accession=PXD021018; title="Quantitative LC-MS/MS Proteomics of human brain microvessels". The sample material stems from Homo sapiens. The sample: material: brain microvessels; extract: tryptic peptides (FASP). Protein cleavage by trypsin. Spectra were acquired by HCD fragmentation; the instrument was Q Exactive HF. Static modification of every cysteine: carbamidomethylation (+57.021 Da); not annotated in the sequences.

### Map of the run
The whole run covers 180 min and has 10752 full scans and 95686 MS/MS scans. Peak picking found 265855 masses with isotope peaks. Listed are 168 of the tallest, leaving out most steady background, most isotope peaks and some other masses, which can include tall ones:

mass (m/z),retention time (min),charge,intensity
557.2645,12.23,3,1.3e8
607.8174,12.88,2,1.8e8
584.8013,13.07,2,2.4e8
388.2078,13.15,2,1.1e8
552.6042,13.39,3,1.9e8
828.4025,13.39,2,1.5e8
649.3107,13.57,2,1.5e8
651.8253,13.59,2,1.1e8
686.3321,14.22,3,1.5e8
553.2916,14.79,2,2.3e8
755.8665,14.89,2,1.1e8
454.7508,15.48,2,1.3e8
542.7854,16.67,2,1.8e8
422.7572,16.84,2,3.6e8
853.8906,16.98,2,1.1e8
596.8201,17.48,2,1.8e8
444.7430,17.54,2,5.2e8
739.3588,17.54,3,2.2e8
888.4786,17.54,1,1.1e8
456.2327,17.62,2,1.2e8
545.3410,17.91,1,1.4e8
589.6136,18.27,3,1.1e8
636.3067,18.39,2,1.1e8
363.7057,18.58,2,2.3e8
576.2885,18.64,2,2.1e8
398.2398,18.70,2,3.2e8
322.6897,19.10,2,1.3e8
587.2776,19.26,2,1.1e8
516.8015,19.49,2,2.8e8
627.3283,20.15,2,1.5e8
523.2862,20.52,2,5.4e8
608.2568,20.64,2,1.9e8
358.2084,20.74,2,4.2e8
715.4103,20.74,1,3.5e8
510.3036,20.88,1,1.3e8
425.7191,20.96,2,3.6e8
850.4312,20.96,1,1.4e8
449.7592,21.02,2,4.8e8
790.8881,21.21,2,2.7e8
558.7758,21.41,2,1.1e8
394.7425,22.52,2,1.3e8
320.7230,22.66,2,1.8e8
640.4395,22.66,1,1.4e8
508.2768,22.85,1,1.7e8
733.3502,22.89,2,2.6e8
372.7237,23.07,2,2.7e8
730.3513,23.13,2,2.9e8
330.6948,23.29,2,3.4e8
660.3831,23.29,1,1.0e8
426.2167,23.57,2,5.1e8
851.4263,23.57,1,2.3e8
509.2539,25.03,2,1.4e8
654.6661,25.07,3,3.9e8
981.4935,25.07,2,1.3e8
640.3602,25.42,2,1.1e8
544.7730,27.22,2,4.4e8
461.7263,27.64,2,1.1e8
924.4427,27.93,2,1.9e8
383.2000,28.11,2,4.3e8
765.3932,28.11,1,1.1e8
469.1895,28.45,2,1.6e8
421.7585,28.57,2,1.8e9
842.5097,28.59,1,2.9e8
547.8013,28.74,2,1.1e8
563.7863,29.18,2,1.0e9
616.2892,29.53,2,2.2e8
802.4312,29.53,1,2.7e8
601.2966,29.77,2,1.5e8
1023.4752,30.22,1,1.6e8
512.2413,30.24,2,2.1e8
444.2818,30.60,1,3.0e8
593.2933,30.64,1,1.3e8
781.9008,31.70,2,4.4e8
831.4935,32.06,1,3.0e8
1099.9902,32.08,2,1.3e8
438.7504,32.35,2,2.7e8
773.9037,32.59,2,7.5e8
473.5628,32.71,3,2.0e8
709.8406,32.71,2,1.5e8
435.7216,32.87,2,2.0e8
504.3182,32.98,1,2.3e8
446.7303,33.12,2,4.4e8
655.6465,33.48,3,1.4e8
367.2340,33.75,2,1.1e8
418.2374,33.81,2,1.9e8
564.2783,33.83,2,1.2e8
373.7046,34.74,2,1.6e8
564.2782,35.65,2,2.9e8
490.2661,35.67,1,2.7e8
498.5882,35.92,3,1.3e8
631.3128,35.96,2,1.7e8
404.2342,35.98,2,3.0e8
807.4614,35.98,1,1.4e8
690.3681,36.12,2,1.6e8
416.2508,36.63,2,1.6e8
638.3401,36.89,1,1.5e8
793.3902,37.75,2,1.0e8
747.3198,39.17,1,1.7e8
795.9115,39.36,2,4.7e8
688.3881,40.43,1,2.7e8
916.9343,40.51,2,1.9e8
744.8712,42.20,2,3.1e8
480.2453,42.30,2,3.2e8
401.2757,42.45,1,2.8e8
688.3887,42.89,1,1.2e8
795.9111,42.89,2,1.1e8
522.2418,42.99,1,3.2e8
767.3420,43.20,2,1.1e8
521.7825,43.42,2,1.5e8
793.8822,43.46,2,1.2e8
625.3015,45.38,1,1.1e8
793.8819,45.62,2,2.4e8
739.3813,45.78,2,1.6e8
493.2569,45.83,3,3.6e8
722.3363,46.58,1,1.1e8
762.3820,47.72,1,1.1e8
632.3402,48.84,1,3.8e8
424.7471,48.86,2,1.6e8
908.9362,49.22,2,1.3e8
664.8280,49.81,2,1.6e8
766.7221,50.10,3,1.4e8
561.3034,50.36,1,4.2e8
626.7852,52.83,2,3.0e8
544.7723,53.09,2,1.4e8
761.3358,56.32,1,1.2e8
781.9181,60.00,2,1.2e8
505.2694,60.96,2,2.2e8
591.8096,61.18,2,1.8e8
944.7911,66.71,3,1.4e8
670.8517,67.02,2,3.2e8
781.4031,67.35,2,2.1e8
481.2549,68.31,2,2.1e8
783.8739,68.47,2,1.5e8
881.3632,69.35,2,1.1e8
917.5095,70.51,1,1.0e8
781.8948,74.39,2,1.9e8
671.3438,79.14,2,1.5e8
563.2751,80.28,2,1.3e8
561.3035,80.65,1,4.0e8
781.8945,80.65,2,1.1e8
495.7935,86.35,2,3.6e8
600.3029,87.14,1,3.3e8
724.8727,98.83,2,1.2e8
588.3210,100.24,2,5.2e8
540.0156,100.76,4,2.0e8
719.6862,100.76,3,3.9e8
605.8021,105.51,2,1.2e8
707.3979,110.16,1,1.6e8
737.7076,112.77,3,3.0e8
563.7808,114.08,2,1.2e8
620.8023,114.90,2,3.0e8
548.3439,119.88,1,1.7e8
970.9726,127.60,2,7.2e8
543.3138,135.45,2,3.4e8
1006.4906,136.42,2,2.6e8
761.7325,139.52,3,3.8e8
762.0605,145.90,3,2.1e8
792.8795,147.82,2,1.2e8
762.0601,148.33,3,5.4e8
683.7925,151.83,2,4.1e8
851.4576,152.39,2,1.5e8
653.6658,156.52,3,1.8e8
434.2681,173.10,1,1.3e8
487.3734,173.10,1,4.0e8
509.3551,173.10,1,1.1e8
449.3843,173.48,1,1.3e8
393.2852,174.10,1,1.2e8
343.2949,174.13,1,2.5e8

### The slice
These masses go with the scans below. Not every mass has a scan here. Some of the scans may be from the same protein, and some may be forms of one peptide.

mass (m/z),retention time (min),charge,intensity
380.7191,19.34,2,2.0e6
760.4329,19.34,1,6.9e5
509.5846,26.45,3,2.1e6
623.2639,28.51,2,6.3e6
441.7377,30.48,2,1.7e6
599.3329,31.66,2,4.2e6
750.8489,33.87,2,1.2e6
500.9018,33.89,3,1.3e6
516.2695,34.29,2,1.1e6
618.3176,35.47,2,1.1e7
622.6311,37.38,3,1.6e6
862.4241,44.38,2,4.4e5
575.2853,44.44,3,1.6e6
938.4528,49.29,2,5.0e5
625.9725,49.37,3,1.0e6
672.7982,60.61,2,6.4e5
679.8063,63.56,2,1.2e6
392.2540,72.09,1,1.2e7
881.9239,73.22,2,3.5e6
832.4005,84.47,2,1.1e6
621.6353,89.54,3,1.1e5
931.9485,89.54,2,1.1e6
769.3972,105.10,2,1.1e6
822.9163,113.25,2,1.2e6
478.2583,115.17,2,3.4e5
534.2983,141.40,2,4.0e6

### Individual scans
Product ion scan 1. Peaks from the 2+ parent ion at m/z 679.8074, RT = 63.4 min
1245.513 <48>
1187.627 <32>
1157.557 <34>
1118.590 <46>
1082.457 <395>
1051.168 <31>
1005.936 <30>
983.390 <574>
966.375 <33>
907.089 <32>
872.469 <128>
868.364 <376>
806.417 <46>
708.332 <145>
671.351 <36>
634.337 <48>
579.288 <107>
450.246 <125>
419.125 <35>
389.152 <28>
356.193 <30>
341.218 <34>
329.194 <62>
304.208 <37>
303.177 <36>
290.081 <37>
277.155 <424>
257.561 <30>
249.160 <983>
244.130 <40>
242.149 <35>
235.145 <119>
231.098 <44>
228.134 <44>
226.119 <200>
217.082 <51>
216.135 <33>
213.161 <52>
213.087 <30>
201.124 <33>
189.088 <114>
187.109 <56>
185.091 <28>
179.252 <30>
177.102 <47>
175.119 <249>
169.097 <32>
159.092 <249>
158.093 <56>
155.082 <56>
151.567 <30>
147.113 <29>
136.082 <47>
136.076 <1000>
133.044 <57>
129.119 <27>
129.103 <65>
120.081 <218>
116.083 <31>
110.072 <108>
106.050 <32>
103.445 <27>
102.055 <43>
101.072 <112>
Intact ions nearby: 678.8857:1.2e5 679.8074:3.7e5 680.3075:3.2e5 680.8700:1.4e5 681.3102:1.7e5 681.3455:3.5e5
Peak assignments: 136.076 imm(Y), 249.160 a2, 983.390 y7, 277.155 b2, 1082.457 y8, 868.364 y6, 175.119 y1, 120.081 imm(F), 708.332 y5, 450.246 y3, 101.072 imm(Q), 579.288 y4, 133.044 imm(C(cam)), 158.093 y1-NH3, 1245.513 y9, 102.055 imm(E), 290.081 internal CE, 303.177 y2, 419.125 internal CEE
First choice: LYVDCEEFQR
Certainty: 99%
Protein: Collagen alpha-1(XVIII) chain (COL18A1, P39060)

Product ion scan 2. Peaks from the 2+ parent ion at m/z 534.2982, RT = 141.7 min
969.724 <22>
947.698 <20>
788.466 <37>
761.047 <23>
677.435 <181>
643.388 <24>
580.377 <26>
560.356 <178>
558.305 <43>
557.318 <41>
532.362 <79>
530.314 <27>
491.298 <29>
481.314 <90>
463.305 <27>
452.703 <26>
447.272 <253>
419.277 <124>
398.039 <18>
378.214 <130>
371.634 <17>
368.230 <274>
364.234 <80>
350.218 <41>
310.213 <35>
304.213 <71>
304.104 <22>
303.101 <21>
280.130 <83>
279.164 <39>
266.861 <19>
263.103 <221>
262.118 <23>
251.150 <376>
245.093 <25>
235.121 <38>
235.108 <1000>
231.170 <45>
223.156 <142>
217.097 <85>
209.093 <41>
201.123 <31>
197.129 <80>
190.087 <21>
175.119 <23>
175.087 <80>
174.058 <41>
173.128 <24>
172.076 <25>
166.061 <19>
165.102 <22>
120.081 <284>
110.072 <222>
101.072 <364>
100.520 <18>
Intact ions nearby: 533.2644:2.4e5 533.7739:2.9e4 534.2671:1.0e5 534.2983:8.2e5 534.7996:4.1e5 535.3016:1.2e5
Peak assignments: 235.108 a2, 251.150 internal LH, 101.072 imm(Q), 120.081 imm(F), 368.230 y3, 447.272 internal PVLH, 110.072 imm(H), 263.103 b2, 677.435 y6, 560.356 internal PVLHL, 223.156 internal LH-CO, 481.314 y4, 364.234 internal LHL, 197.129 internal PV, 231.170 y2, 350.218 y3-H2O, 788.466 y7-NH3, 310.213 internal PVL, 463.305 y4-H2O, 580.377 y5, 245.093 b2-H2O
First choice: DFQPVLHLV
Certainty: 99%
Protein: Collagen alpha-1(XVIII) chain (COL18A1, P39060)

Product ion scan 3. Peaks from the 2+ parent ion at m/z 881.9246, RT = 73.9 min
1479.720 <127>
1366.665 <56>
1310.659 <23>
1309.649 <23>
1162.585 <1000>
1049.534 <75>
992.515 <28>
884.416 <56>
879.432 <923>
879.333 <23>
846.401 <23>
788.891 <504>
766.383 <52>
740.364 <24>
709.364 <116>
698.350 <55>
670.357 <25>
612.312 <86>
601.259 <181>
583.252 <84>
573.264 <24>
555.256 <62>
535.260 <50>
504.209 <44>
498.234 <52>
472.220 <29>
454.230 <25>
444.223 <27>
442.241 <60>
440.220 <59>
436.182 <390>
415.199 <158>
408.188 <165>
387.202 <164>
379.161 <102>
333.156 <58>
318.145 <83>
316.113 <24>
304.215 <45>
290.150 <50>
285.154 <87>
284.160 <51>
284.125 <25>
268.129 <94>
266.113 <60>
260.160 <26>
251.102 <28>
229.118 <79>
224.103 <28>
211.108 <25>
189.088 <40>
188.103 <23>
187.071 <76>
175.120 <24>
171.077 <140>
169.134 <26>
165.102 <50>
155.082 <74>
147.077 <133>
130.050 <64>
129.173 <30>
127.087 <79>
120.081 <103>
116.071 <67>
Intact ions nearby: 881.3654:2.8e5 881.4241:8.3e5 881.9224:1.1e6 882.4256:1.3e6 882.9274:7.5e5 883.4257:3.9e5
Peak assignments: 1162.585 y12, 879.432 y9, 788.891 y16^2, 436.182 b5-H2O, 601.259 b6, 415.199 internal PP[Oxidation]GF, 171.077 internal P[Oxidation]G, 1479.720 y15, 709.364 y7, 120.081 imm(F), 379.161 b4-H2O, 268.129 internal GPP[Oxidation], 612.312 y6, 583.252 b6-H2O, 318.145 internal P[Oxidation]GF, 127.087 internal GP-CO, 187.071 b2, 1049.534 y11, 155.082 internal GP, 266.113 b3-H2O, 442.241 y4, 440.220 y9^2, 884.416 b9, 1366.665 y14, 766.383 y8, 284.160 internal P[Oxidation]GL, 992.515 y10, 454.230 internal P[Oxidation]GLP[Oxidation]G, 284.125 b3, 211.108 internal PP[Oxidation], 175.120 y1, 740.364 y15^2, 573.264 a6, 1310.659 y13+i, 1309.649 y13
First choice: EGPP[Oxidation]GFP[Oxidation]GLP[Oxidation]GPP[Oxidation]GPP[Oxidation]GR
Certainty: 70%
Protein: Collagen alpha-1(XVIII) chain (COL18A1, P39060), if the peptide is right

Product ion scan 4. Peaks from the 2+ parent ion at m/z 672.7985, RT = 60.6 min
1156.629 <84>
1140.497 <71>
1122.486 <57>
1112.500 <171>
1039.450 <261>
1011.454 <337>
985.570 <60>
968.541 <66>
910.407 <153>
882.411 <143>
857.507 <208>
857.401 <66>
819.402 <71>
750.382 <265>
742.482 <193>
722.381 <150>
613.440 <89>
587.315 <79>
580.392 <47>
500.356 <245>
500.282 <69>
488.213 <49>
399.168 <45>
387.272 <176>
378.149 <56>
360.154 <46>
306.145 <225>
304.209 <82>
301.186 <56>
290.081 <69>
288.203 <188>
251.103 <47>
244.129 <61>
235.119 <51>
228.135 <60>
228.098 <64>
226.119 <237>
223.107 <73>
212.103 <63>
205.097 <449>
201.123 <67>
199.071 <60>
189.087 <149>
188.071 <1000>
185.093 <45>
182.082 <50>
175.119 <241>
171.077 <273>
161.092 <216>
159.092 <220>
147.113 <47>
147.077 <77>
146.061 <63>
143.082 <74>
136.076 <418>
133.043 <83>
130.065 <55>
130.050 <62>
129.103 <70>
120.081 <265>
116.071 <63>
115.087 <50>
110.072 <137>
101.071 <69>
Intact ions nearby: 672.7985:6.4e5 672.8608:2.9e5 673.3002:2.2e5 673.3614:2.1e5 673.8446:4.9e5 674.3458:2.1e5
Peak assignments: 205.097 y1, 136.076 imm(Y), 1011.454 a8, 750.382 b6, 1039.450 b8, 306.145 y2, 159.092 imm(W), 1112.500 a9, 910.407 b7, 722.381 a6, 882.411 a7, 133.043 imm(C(cam)), 587.315 b5, 1140.497 b9, 500.282 b4, 1122.486 b9-H2O
First choice: RLTESYCETW
Certainty: 99%
Protein: Collagen alpha-1(XVIII) chain (COL18A1, P39060)

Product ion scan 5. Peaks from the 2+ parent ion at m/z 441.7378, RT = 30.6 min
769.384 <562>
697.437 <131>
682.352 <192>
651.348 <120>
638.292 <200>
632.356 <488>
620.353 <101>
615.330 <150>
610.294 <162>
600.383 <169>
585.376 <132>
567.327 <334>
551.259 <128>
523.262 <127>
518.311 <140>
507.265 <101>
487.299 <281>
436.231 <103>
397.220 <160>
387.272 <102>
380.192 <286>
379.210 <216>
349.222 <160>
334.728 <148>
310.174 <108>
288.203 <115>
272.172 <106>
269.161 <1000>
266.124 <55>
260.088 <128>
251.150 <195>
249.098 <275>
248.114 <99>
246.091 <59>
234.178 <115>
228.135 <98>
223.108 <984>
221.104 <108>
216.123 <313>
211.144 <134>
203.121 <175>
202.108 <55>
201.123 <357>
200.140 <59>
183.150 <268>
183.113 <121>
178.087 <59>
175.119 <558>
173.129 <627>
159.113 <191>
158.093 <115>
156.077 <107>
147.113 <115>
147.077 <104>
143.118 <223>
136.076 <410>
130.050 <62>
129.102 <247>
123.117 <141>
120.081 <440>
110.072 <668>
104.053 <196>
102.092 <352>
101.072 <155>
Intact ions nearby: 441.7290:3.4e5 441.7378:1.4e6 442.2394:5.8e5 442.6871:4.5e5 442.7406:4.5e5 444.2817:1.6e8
Peak assignments: 269.161 y2, 110.072 imm(H), 173.129 a2, 769.384 y7, 201.123 b2, 567.327 y5, 380.192 y3-NH3, 379.210 y3-H2O, 251.150 y2-H2O, 682.352 y6, 397.220 y3, 101.072 imm(Q), 260.088 internal SDG, 183.113 b2-H2O, 436.231 internal GIQH
First choice: ISDGIQHL
Certainty: 99%
Protein: Sodium- and chloride-dependent GABA transporter 2 (SLC6A13, Q9NSD5)

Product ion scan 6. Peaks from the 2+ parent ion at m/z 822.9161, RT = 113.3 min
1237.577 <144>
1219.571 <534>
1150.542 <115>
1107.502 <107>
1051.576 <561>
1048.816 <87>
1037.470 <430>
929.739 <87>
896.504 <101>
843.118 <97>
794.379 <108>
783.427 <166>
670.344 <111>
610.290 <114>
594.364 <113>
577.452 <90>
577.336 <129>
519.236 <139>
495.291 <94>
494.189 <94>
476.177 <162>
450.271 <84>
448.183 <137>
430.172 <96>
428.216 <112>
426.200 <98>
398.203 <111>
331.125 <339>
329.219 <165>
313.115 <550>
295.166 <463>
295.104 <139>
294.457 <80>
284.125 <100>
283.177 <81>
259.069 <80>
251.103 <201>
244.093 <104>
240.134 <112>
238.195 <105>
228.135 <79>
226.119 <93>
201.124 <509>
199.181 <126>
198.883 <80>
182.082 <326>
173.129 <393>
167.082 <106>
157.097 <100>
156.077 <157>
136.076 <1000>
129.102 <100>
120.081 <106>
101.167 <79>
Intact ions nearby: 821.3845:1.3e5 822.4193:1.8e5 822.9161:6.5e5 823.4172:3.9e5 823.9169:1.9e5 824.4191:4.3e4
Peak assignments: 136.076 imm(Y), 1219.571 b12-H2O, 201.124 b2, 295.166 y2, 1037.470 b10, 173.129 a2, 182.082 y1, 1237.577 b12, 519.236 b10^2, 1150.542 b11, 610.290 b12-H2O^2, 240.134 b3-H2O, 794.379 b8, 244.093 internal QD, 157.097 internal GV, 129.102 internal GV-CO, 495.291 y4, 228.135 internal VQ
First choice: LSGVQDGHQDISLLY
Certainty: 99%
Protein: Collagen alpha-1(XVIII) chain (COL18A1, P39060)

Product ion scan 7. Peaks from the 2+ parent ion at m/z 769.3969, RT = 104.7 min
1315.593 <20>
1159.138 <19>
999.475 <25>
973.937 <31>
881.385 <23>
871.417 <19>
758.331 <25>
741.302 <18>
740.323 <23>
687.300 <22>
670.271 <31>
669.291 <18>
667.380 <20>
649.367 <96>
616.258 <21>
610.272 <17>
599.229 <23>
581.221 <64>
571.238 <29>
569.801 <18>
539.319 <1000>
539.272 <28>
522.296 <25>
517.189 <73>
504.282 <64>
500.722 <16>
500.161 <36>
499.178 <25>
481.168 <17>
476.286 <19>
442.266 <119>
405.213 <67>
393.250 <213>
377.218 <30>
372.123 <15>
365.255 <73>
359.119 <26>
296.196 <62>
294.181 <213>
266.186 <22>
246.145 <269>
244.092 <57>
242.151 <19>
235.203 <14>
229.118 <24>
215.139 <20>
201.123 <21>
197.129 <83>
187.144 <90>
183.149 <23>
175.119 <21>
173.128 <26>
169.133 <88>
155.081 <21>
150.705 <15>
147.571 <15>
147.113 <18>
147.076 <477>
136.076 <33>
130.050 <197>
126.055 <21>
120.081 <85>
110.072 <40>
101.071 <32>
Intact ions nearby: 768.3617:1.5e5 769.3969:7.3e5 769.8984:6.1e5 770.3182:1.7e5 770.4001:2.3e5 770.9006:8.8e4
Peak assignments: 539.319 y5, 147.076 y1, 246.145 y2, 294.181 internal PPV, 393.250 internal PPVV, 130.050 y1-NH3, 442.266 y4, 169.133 internal PV-CO, 197.129 internal PV, 517.189 b5, 296.196 internal PVV, 244.092 internal NE, 500.161 b5-NH3, 101.071 imm(Q), 670.271 b7-NH3, 359.119 internal DNE, 522.296 y5-NH3, 999.475 b10, 758.331 b8, 499.178 b5-H2O, 229.118 y2-NH3, 599.229 b6-NH3, 740.323 b8-H2O, 687.300 b7, 616.258 b6, 667.380 y6, 871.417 b9, 242.151 internal LQ, 741.302 b8-NH3
First choice: GTDNEVAALQPPVVQ
Certainty: 99%
Protein: Collagen alpha-1(XVIII) chain (COL18A1, P39060)

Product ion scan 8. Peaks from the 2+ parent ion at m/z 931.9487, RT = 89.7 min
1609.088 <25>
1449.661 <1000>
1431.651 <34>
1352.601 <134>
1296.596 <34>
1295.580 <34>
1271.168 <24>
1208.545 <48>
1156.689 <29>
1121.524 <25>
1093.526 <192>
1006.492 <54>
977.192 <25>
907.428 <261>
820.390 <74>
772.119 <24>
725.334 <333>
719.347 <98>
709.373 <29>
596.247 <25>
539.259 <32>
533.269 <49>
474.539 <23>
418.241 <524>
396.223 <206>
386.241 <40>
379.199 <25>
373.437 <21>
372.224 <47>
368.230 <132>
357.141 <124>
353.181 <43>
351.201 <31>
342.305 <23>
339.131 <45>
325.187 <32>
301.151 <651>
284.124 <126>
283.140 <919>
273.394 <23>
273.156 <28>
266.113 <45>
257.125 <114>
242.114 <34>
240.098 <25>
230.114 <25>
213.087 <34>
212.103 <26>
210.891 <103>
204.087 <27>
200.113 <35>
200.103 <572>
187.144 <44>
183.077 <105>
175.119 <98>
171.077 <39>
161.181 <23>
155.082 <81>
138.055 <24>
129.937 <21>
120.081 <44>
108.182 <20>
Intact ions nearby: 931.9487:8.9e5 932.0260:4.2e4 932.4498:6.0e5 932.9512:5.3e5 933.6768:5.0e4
Peak assignments: 1449.661 y14, 283.140 b3-H2O, 301.151 b3, 200.103 b2, 418.241 y4, 725.334 y14^2, 907.428 y8, 396.223 b4-H2O, 1093.526 y10, 1352.601 y13, 284.124 b3-NH3, 357.141 internal PGSD, 183.077 b2-NH3, 175.119 y1, 719.347 y6, 155.082 internal PG, 820.390 y7, 1006.492 y9, 533.269 y5, 1208.545 y11, 1431.651 y14-H2O, 242.114 internal PGS, 1295.580 y12, 273.156 a3, 212.103 internal QT-H2O, 230.114 internal QT
First choice: AQTLPGSDSVSTWDGSVR
Certainty: 99%
Protein: Collagen alpha-1(XVIII) chain (COL18A1, P39060)

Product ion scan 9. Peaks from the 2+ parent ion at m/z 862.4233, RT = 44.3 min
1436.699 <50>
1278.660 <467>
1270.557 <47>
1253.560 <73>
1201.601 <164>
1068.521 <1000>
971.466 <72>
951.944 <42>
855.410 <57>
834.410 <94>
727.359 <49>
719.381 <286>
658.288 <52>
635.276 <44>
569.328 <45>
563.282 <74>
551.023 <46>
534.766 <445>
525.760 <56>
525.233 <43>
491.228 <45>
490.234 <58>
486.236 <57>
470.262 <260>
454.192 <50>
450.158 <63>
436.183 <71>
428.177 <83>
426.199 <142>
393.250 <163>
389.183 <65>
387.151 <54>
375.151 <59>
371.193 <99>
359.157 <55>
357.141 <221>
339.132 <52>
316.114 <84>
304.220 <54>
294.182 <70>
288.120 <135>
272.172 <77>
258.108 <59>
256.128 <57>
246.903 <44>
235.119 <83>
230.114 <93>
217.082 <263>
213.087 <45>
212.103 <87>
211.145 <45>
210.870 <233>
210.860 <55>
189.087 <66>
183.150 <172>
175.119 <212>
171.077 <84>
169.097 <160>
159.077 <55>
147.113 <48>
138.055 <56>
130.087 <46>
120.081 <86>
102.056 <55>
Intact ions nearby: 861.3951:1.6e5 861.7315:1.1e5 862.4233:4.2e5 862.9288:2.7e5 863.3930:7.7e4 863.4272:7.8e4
Peak assignments: 1068.521 y9, 1278.660 y11, 534.766 y9^2, 719.381 y6, 217.082 b2, 357.141 b4-H2O, 175.119 y1, 183.150 internal PI-CO, 169.097 internal AP, 288.120 b3, 834.410 y7, 230.114 internal ASA, 212.103 internal ASA-H2O, 428.177 b5-H2O, 235.119 internal PH, 272.172 y2, 971.466 y8, 189.087 a2, 375.151 b4, 256.128 internal SAP, 486.236 y8^2, 525.760 y9-H2O^2, 102.056 imm(E), 359.157 internal EASA, 159.077 internal AS, 211.145 internal PI, 525.233 b6-H2O
First choice: SEASAPIPHDGNLYPR
Certainty: 99%
Protein: Syntenin-1 (SDCBP, O00560)

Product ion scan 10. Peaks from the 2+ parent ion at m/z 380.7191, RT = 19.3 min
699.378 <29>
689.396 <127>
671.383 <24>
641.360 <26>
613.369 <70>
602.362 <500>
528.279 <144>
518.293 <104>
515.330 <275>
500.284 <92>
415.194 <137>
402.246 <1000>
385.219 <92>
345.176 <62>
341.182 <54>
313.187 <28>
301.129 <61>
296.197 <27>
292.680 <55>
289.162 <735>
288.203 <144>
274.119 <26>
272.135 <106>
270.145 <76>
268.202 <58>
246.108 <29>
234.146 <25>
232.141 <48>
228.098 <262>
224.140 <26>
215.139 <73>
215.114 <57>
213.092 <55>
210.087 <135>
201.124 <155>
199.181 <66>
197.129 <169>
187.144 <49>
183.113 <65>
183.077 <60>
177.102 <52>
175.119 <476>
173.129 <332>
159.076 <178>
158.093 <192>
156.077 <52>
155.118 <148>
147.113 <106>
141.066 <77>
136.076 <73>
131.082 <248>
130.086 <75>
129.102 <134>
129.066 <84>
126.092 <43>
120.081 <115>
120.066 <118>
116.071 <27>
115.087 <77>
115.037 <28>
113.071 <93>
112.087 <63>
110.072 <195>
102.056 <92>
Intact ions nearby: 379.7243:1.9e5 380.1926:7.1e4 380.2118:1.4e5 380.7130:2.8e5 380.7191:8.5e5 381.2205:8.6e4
Peak assignments: 402.246 y4, 289.162 y3, 602.362 y6, 175.119 y1, 173.129 internal SL-CO, 515.330 y5, 228.098 b3-H2O, 131.082 a2, 158.093 y1-NH3, 159.076 b2, 201.124 internal SL, 689.396 y7, 272.135 y3-NH3, 385.219 y4-NH3, 141.066 b2-H2O, 183.113 internal SL-H2O, 112.087 imm(R-NH3), 215.114 y2-NH3, 292.680 y6-H2O^2, 341.182 b4-H2O, 232.141 y2, 246.108 b3, 671.383 y7-H2O
First choice: ASSLLGGR
Certainty: 99%
Protein: Collagen alpha-1(XVIII) chain (COL18A1, P39060)

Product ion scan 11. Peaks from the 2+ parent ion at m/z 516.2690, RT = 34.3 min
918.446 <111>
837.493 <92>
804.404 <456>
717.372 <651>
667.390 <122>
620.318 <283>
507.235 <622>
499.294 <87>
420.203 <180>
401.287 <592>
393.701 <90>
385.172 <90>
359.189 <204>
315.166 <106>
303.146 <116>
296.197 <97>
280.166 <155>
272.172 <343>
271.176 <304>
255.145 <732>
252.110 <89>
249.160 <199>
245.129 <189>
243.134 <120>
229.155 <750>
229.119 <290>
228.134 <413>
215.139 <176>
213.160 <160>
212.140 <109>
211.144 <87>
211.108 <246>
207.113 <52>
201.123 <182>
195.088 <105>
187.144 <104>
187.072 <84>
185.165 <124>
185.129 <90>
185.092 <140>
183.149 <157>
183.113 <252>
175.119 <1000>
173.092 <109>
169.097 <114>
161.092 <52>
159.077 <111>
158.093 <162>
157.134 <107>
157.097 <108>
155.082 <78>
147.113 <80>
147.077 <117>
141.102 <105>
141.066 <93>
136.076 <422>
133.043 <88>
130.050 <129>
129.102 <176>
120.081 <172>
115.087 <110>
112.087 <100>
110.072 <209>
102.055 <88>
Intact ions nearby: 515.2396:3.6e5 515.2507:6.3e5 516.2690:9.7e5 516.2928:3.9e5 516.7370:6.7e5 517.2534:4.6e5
Peak assignments: 175.119 y1, 717.372 y7, 507.235 y5, 804.404 y8, 228.134 b2, 620.318 y6, 211.108 b2-NH3, 359.189 y7^2, 420.203 y4, 158.093 y1-NH3, 918.446 y9, 315.166 b3, 112.087 imm(R-NH3), 393.701 y8-H2O^2
First choice: LNSPLSGGMR
Certainty: 99%
Protein: Collagen alpha-1(XVIII) chain (COL18A1, P39060)

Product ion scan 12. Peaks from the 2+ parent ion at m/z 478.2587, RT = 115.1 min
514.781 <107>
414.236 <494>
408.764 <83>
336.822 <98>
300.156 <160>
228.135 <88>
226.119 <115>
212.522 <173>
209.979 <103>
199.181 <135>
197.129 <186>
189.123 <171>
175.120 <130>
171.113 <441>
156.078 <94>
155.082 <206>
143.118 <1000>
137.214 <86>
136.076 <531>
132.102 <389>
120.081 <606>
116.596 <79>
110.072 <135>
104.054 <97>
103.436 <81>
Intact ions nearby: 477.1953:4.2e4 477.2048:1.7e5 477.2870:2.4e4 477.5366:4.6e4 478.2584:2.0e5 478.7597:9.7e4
Peak assignments: 143.118 a2, 414.236 y5, 171.113 b2, 132.102 y1, 155.082 internal PG, 189.123 y2, 300.156 b3, 226.119 internal PGA
First choice: GLELEPGAGL
Certainty: 99%
Protein: Collagen alpha-1(XVIII) chain (COL18A1, P39060)

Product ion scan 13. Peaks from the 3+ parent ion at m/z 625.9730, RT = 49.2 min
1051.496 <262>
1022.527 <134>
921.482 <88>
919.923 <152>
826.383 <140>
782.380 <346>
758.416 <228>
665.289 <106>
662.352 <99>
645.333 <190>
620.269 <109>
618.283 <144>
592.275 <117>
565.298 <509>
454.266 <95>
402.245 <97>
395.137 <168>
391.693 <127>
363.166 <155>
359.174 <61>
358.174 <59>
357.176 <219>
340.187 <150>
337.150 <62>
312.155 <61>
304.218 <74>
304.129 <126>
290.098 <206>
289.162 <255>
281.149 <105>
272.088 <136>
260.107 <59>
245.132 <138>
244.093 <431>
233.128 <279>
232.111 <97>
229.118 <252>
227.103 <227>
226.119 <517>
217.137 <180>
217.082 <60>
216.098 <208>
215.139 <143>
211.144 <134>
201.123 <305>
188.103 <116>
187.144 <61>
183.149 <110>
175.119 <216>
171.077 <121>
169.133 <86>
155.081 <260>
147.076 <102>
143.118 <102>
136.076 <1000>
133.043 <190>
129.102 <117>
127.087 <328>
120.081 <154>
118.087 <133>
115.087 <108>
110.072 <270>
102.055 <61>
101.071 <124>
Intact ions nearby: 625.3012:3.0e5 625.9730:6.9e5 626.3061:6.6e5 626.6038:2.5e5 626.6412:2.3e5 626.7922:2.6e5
Peak assignments: 136.076 imm(Y), 226.119 internal PGA, 565.298 b5, 110.072 imm(H), 1051.496 y10, 340.187 b3, 826.383 y7, 211.144 b2, 118.087 y1, 101.071 imm(Q), 592.275 y5, 183.149 a2, 281.149 y2, 662.352 b6, 102.055 imm(E), 358.174 internal PYP
First choice: LPEPQPYPGAPHHSSYV
Certainty: 99%
Protein: Collagen alpha-1(XVIII) chain (COL18A1, P39060)

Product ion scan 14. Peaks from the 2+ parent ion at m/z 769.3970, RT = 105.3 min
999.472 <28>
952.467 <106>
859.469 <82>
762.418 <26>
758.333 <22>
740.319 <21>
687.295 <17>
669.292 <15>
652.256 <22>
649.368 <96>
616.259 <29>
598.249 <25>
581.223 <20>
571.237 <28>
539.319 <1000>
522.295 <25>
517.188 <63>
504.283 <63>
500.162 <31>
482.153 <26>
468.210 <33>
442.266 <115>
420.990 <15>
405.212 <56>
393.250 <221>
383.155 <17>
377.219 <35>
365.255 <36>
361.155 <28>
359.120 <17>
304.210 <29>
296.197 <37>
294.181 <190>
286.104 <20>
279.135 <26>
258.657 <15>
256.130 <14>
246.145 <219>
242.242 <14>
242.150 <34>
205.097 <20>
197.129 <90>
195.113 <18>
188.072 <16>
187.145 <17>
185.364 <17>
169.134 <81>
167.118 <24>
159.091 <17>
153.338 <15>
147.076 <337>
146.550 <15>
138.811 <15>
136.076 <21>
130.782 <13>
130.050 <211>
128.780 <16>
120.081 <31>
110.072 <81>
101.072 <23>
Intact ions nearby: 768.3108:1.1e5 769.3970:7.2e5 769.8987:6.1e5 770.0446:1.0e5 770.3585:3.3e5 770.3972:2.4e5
The same precursor as scan 7. Recurring here: scan 7's b6, b7, b8, b10, y1, y2, y4 and y5.
Peak assignments: 539.319 y5, 147.076 y1, 393.250 internal PPVV, 246.145 y2, 130.050 y1-NH3, 294.181 internal PPV, 442.266 y4, 197.129 internal PV, 169.134 internal PV-CO, 517.188 b5, 296.197 internal PVV, 242.150 internal LQ, 500.162 b5-NH3, 616.259 b6, 999.472 b10, 522.295 y5-NH3, 598.249 b6-H2O, 167.118 internal PP-CO, 101.072 imm(Q), 758.333 b8, 740.319 b8-H2O, 195.113 internal PP, 687.295 b7, 359.120 internal DNE
First choice: GTDNEVAALQPPVVQ
Certainty: 99%
Protein: Collagen alpha-1(XVIII) chain (COL18A1, P39060)

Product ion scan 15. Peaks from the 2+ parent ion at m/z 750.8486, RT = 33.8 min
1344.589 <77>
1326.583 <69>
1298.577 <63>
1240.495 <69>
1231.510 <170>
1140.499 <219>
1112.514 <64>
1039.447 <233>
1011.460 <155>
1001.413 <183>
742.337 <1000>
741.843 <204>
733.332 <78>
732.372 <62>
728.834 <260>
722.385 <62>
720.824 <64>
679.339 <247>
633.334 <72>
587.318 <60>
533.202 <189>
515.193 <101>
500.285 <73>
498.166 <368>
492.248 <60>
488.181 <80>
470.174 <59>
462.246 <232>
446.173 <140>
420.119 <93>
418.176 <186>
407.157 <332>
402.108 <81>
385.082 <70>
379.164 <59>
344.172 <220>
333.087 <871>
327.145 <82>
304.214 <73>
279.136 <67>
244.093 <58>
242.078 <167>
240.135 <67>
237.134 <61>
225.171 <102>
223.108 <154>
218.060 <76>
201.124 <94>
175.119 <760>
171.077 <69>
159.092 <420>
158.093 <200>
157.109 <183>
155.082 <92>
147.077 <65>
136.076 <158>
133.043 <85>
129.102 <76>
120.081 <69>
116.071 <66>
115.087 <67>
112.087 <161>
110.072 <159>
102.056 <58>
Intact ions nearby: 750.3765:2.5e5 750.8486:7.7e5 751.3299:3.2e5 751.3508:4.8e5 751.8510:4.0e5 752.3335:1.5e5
Relative to scan 4, the neutral mass is about 156.10 Da heavier. Shared peaks include that scan's b4, b5, b8 and b9. Shifted by that mass: scan 4's y2 to 462.246 (y3 here).
Peak assignments: 742.337 precursor-NH3^2, 175.119 y1, 159.092 imm(W), 1039.447 b8, 462.246 y3, 344.172 y2-NH3, 1140.499 b9, 741.843 precursor-H2O^2, 158.093 y1-NH3, 157.109 y1-H2O, 1001.413 y7, 1231.510 y9, 112.087 imm(R-NH3), 136.076 imm(Y), 1011.460 a8, 133.043 imm(C(cam)), 1344.589 y10, 500.285 b4, 1326.583 b10, 1298.577 a10, 732.372 b6-H2O, 587.318 b5, 102.056 imm(E)
First choice: RLTESYCETWR
Certainty: 99%
Protein: Collagen alpha-1(XVIII) chain (COL18A1, P39060)

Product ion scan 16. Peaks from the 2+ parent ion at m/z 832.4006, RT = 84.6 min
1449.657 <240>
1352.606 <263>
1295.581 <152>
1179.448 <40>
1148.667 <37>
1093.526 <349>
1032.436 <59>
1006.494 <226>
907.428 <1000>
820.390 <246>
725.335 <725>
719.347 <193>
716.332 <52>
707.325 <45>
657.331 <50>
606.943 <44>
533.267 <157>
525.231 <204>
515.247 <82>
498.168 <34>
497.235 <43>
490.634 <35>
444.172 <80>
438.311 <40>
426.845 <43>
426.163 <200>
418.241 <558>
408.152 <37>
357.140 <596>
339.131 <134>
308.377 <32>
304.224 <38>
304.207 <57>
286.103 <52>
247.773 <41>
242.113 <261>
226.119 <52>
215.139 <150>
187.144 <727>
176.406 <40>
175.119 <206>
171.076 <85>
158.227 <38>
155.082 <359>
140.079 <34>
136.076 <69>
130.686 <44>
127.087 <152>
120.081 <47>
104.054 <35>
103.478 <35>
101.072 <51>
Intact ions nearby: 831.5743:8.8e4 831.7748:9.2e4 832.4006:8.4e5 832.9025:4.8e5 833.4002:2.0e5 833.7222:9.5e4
Compared with scan 8, this peptide measures about 199.10 Da lighter. Shared peaks include scan 8's y7, y8, y9, y10, y12, y13, y14 and y14^2.
Peak assignments: 907.428 y8, 187.144 a2, 725.335 y14^2, 357.140 internal PGSD, 418.241 y4, 155.082 internal PG, 1093.526 y10, 1352.606 y13, 242.113 internal PGS, 820.390 y7, 1449.657 y14, 1006.494 y9, 175.119 y1, 719.347 y6, 533.267 y5, 1295.581 y12, 127.087 internal PG-CO, 215.139 b2, 444.172 internal PGSDS, 716.332 y14-H2O^2
First choice: TLPGSDSVSTWDGSVR
Certainty: 99%
Protein: Collagen alpha-1(XVIII) chain (COL18A1, P39060)

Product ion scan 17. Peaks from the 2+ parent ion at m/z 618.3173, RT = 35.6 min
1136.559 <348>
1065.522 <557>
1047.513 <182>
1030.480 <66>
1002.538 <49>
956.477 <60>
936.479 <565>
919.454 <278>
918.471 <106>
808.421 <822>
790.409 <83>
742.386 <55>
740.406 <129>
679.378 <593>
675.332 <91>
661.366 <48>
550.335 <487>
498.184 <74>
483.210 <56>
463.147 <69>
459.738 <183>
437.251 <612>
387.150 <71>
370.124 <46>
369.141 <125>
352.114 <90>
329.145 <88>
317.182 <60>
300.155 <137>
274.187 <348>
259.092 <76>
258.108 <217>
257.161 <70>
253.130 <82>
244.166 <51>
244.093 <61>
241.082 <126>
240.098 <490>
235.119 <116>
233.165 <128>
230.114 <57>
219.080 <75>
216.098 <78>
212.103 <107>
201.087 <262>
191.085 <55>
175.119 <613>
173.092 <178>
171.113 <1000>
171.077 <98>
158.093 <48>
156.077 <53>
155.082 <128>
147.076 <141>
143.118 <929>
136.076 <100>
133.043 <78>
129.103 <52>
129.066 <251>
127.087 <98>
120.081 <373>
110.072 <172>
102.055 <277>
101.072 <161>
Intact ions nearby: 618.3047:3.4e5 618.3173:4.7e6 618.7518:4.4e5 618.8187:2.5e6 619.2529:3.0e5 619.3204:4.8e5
Peak assignments: 171.113 b2, 143.118 a2, 808.421 y6, 175.119 y1, 437.251 y3, 679.378 y5, 936.479 y7, 1065.522 y8, 240.098 internal EQ-H2O, 550.335 y4, 1136.559 y9, 274.187 y2, 919.454 y7-NH3, 102.055 imm(E), 201.087 internal AE, 258.108 internal EQ, 459.738 y7-H2O^2, 1047.513 y8-H2O, 173.092 internal AE-CO, 101.072 imm(Q), 300.155 b3, 241.082 internal EE-H2O, 369.141 internal EQE-H2O, 918.471 y7-H2O, 136.076 imm(Y), 329.145 internal AEQ, 790.409 y6-H2O, 259.092 internal EE, 387.150 internal EQE, 257.161 y2-NH3, 230.114 internal EQ-CO, 158.093 y1-NH3, 661.366 y5-H2O
First choice: VAEQEELYVR
Certainty: 99%
Protein: Collagen alpha-1(XVIII) chain (COL18A1, P39060)

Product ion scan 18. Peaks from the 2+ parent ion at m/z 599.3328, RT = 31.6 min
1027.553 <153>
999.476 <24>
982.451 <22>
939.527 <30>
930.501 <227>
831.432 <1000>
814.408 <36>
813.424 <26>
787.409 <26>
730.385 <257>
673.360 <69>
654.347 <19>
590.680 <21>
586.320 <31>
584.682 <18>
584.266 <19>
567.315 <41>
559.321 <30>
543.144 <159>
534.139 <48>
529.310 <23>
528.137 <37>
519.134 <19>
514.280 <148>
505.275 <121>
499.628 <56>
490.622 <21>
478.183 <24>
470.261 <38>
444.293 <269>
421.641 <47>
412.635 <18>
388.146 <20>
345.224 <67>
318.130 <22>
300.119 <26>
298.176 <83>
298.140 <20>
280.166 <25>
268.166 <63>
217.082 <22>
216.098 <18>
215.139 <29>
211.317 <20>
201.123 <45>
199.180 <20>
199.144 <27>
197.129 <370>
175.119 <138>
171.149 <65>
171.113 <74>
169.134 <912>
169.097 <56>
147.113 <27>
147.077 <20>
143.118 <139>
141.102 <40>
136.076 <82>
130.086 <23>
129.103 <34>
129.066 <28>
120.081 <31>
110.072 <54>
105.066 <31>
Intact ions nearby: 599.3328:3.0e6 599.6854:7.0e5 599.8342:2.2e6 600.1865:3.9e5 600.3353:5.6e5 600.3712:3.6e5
Peak assignments: 831.432 y8, 169.134 internal PV-CO, 197.129 internal PV, 444.293 y4, 730.385 y7, 930.501 y9, 1027.553 y10, 514.280 y10^2, 143.118 a2, 175.119 y1, 505.275 y10-H2O^2, 298.176 internal PVT, 171.113 b2, 673.360 y6, 345.224 y3, 268.166 b3, 169.097 internal AP, 201.123 internal VT, 141.102 internal AP-CO, 814.408 y8-NH3, 559.321 y5, 813.424 y8-H2O, 280.166 internal PVT-H2O, 388.146 internal TGND, 584.266 internal PVTGND
First choice: VAPVTGNDVGIR
Certainty: 99%
Protein: Syntenin-1 (SDCBP, O00560)

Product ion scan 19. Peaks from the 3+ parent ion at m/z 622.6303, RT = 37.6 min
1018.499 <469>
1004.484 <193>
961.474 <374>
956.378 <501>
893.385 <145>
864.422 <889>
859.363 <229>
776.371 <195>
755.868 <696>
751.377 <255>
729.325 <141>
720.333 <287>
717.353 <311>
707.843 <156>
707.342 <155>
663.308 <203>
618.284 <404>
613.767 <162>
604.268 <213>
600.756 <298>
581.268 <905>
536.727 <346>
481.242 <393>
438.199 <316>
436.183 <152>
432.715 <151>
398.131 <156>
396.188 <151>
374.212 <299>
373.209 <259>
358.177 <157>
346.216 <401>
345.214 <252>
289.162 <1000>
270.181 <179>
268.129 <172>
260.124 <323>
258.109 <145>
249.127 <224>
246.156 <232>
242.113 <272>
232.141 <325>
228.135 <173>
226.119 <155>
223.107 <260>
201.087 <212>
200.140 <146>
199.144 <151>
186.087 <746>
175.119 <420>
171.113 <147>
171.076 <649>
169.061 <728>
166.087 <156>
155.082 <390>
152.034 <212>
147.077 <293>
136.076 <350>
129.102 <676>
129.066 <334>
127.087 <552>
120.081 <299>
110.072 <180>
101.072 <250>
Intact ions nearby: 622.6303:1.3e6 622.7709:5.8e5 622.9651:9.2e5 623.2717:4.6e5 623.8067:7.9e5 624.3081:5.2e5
Peak assignments: 581.268 y5, 864.422 y8, 186.087 b2, 169.061 b2-NH3, 755.868 y15^2, 1018.499 y10, 175.119 y1, 481.242 y9^2, 961.474 y9, 136.076 imm(Y), 232.141 y2, 438.199 internal P[Oxidation]GPP[Oxidation]G, 720.333 b8, 751.377 y7, 101.072 imm(Q), 228.135 internal GIG, 268.129 internal P[Oxidation]GP, 707.843 y14^2+i, 707.342 y14^2, 436.183 b5-NH3, 396.188 internal QP[Oxidation]GP, 432.715 y8^2
First choice: GQP[Oxidation]GPP[Oxidation]GPQGPP[Oxidation]GIGYEGR
Certainty: 65%
Protein: Collagen alpha-1(XVIII) chain (COL18A1, P39060), if the peptide is right

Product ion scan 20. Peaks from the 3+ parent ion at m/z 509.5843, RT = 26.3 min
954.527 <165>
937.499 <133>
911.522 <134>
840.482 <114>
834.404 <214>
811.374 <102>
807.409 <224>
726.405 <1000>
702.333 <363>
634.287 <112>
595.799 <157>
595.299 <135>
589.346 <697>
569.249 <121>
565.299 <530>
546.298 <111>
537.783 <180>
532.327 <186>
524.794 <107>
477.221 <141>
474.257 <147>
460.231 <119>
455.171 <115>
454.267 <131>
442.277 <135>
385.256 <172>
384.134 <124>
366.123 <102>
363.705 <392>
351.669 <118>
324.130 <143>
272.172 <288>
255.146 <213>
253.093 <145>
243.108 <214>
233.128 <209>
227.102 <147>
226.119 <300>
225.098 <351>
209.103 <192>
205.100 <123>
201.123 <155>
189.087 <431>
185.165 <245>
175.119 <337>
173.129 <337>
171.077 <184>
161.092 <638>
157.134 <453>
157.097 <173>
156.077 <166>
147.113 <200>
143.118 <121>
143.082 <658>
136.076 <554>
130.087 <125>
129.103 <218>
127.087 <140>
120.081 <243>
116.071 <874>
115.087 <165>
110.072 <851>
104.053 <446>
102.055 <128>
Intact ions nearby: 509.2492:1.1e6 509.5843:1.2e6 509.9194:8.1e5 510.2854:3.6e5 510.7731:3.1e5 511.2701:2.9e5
Relative to scan 13, this peptide measures about 349.17 Da lighter. The peaks in common include that scan's b5. Moved by the same mass: scan 13's y5 to 243.108 (y2 here), y7 to 477.221 (y4 here), y10 to 702.333 (y7 here).
Peak assignments: 110.072 imm(H), 136.076 imm(Y), 565.299 b5, 702.333 y7, 225.098 y2-H2O, 226.119 internal PGA, 807.409 b7-H2O, 243.108 y2, 477.221 y4, 102.055 imm(E), 460.231 internal PGAPH, 351.669 y7^2
First choice: LPEPQPYPGAPHHS
Certainty: 50%
Protein: Collagen alpha-1(XVIII) chain (COL18A1, P39060), if the peptide is right

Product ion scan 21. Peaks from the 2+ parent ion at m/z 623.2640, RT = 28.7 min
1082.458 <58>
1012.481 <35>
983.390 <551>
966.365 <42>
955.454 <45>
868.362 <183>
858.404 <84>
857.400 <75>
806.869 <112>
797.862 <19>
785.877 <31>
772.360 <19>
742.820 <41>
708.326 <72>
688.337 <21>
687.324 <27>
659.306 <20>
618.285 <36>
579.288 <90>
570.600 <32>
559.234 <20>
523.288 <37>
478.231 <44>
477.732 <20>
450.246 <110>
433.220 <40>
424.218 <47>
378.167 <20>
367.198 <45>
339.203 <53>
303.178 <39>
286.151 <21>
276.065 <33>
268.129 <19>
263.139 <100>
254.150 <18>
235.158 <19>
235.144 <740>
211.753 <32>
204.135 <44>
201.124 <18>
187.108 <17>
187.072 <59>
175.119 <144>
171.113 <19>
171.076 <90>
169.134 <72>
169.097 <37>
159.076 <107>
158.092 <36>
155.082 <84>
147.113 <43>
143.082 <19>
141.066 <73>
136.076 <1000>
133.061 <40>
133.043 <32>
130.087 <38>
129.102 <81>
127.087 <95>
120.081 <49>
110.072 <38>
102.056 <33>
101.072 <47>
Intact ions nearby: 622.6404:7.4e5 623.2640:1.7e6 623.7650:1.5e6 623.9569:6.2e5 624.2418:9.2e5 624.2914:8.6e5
Against scan 1, this peptide measures about 113.09 Da lighter. Recurring here: that scan's y1, y2, y3, y4, y5, y6, y7 and y8.
Peak assignments: 136.076 imm(Y), 235.144 a2, 983.390 y7, 868.362 y6, 175.119 y1, 450.246 y3, 263.139 b2, 579.288 y4, 708.326 y5, 1082.458 y8, 120.081 imm(F), 101.072 imm(Q), 966.365 y7-NH3, 433.220 y3-NH3, 303.178 y2, 158.092 y1-NH3, 276.065 internal DC, 102.056 imm(E), 133.043 imm(C(cam)), 286.151 y2-NH3, 378.167 b3
First choice: YVDCEEFQR
Certainty: 99%
Protein: Collagen alpha-1(XVIII) chain (COL18A1, P39060)

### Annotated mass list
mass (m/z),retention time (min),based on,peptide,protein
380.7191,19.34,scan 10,ASSLLGGR,COL18A1
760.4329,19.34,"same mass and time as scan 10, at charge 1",ASSLLGGR,COL18A1
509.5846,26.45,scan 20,LPEPQPYPGAPHHS (uncertain),"COL18A1, if the peptide is right"
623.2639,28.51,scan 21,YVDCEEFQR,COL18A1
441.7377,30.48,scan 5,ISDGIQHL,SLC6A13
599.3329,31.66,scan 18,VAPVTGNDVGIR,SDCBP
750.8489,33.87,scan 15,RLTESYCETWR,COL18A1
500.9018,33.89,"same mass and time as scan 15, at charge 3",RLTESYCETWR,COL18A1
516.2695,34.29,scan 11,LNSPLSGGMR,COL18A1
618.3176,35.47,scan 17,VAEQEELYVR,COL18A1
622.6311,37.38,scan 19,GQP[Oxidation]GPP[Oxidation]GPQGPP[Oxidation]GIGYEGR (uncertain),"COL18A1, if the peptide is right"
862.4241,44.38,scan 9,SEASAPIPHDGNLYPR,SDCBP
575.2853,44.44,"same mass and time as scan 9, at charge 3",SEASAPIPHDGNLYPR,SDCBP
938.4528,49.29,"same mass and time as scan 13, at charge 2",LPEPQPYPGAPHHSSYV,COL18A1
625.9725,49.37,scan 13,LPEPQPYPGAPHHSSYV,COL18A1
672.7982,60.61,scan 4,RLTESYCETW,COL18A1
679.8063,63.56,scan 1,LYVDCEEFQR,COL18A1
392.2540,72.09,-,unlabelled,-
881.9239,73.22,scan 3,EGPP[Oxidation]GFP[Oxidation]GLP[Oxidation]GPP[Oxidation]GPP[Oxidation]GR (uncertain),"COL18A1, if the peptide is right"
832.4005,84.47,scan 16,TLPGSDSVSTWDGSVR,COL18A1
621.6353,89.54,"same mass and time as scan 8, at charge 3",AQTLPGSDSVSTWDGSVR,COL18A1
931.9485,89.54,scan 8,AQTLPGSDSVSTWDGSVR,COL18A1
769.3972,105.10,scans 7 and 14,GTDNEVAALQPPVVQ,COL18A1
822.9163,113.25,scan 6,LSGVQDGHQDISLLY,COL18A1
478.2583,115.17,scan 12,GLELEPGAGL,COL18A1
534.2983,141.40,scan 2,DFQPVLHLV,COL18A1

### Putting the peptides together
- Scans 1, 2, 4, 6, 7, 8, 10, 11, 12, 13, 14, 15, 16, 17 and 21: 14 peptides of Collagen alpha-1(XVIII) chain (COL18A1, P39060). These scans cover residues 540-554, 591-600, 609-618, 725-742, 1469-1478, 1497-1511, 1543-1559, 1576-1584, 1586-1595, 1700-1710 and 1720-1727 of its 1754 residues. Scans 3, 19 and 20 may belong here too.
- Scans 9 and 18: 2 peptides of Syntenin-1 (SDCBP, O00560). These scans cover residues 33-48 and 93-104 of its 298 residues.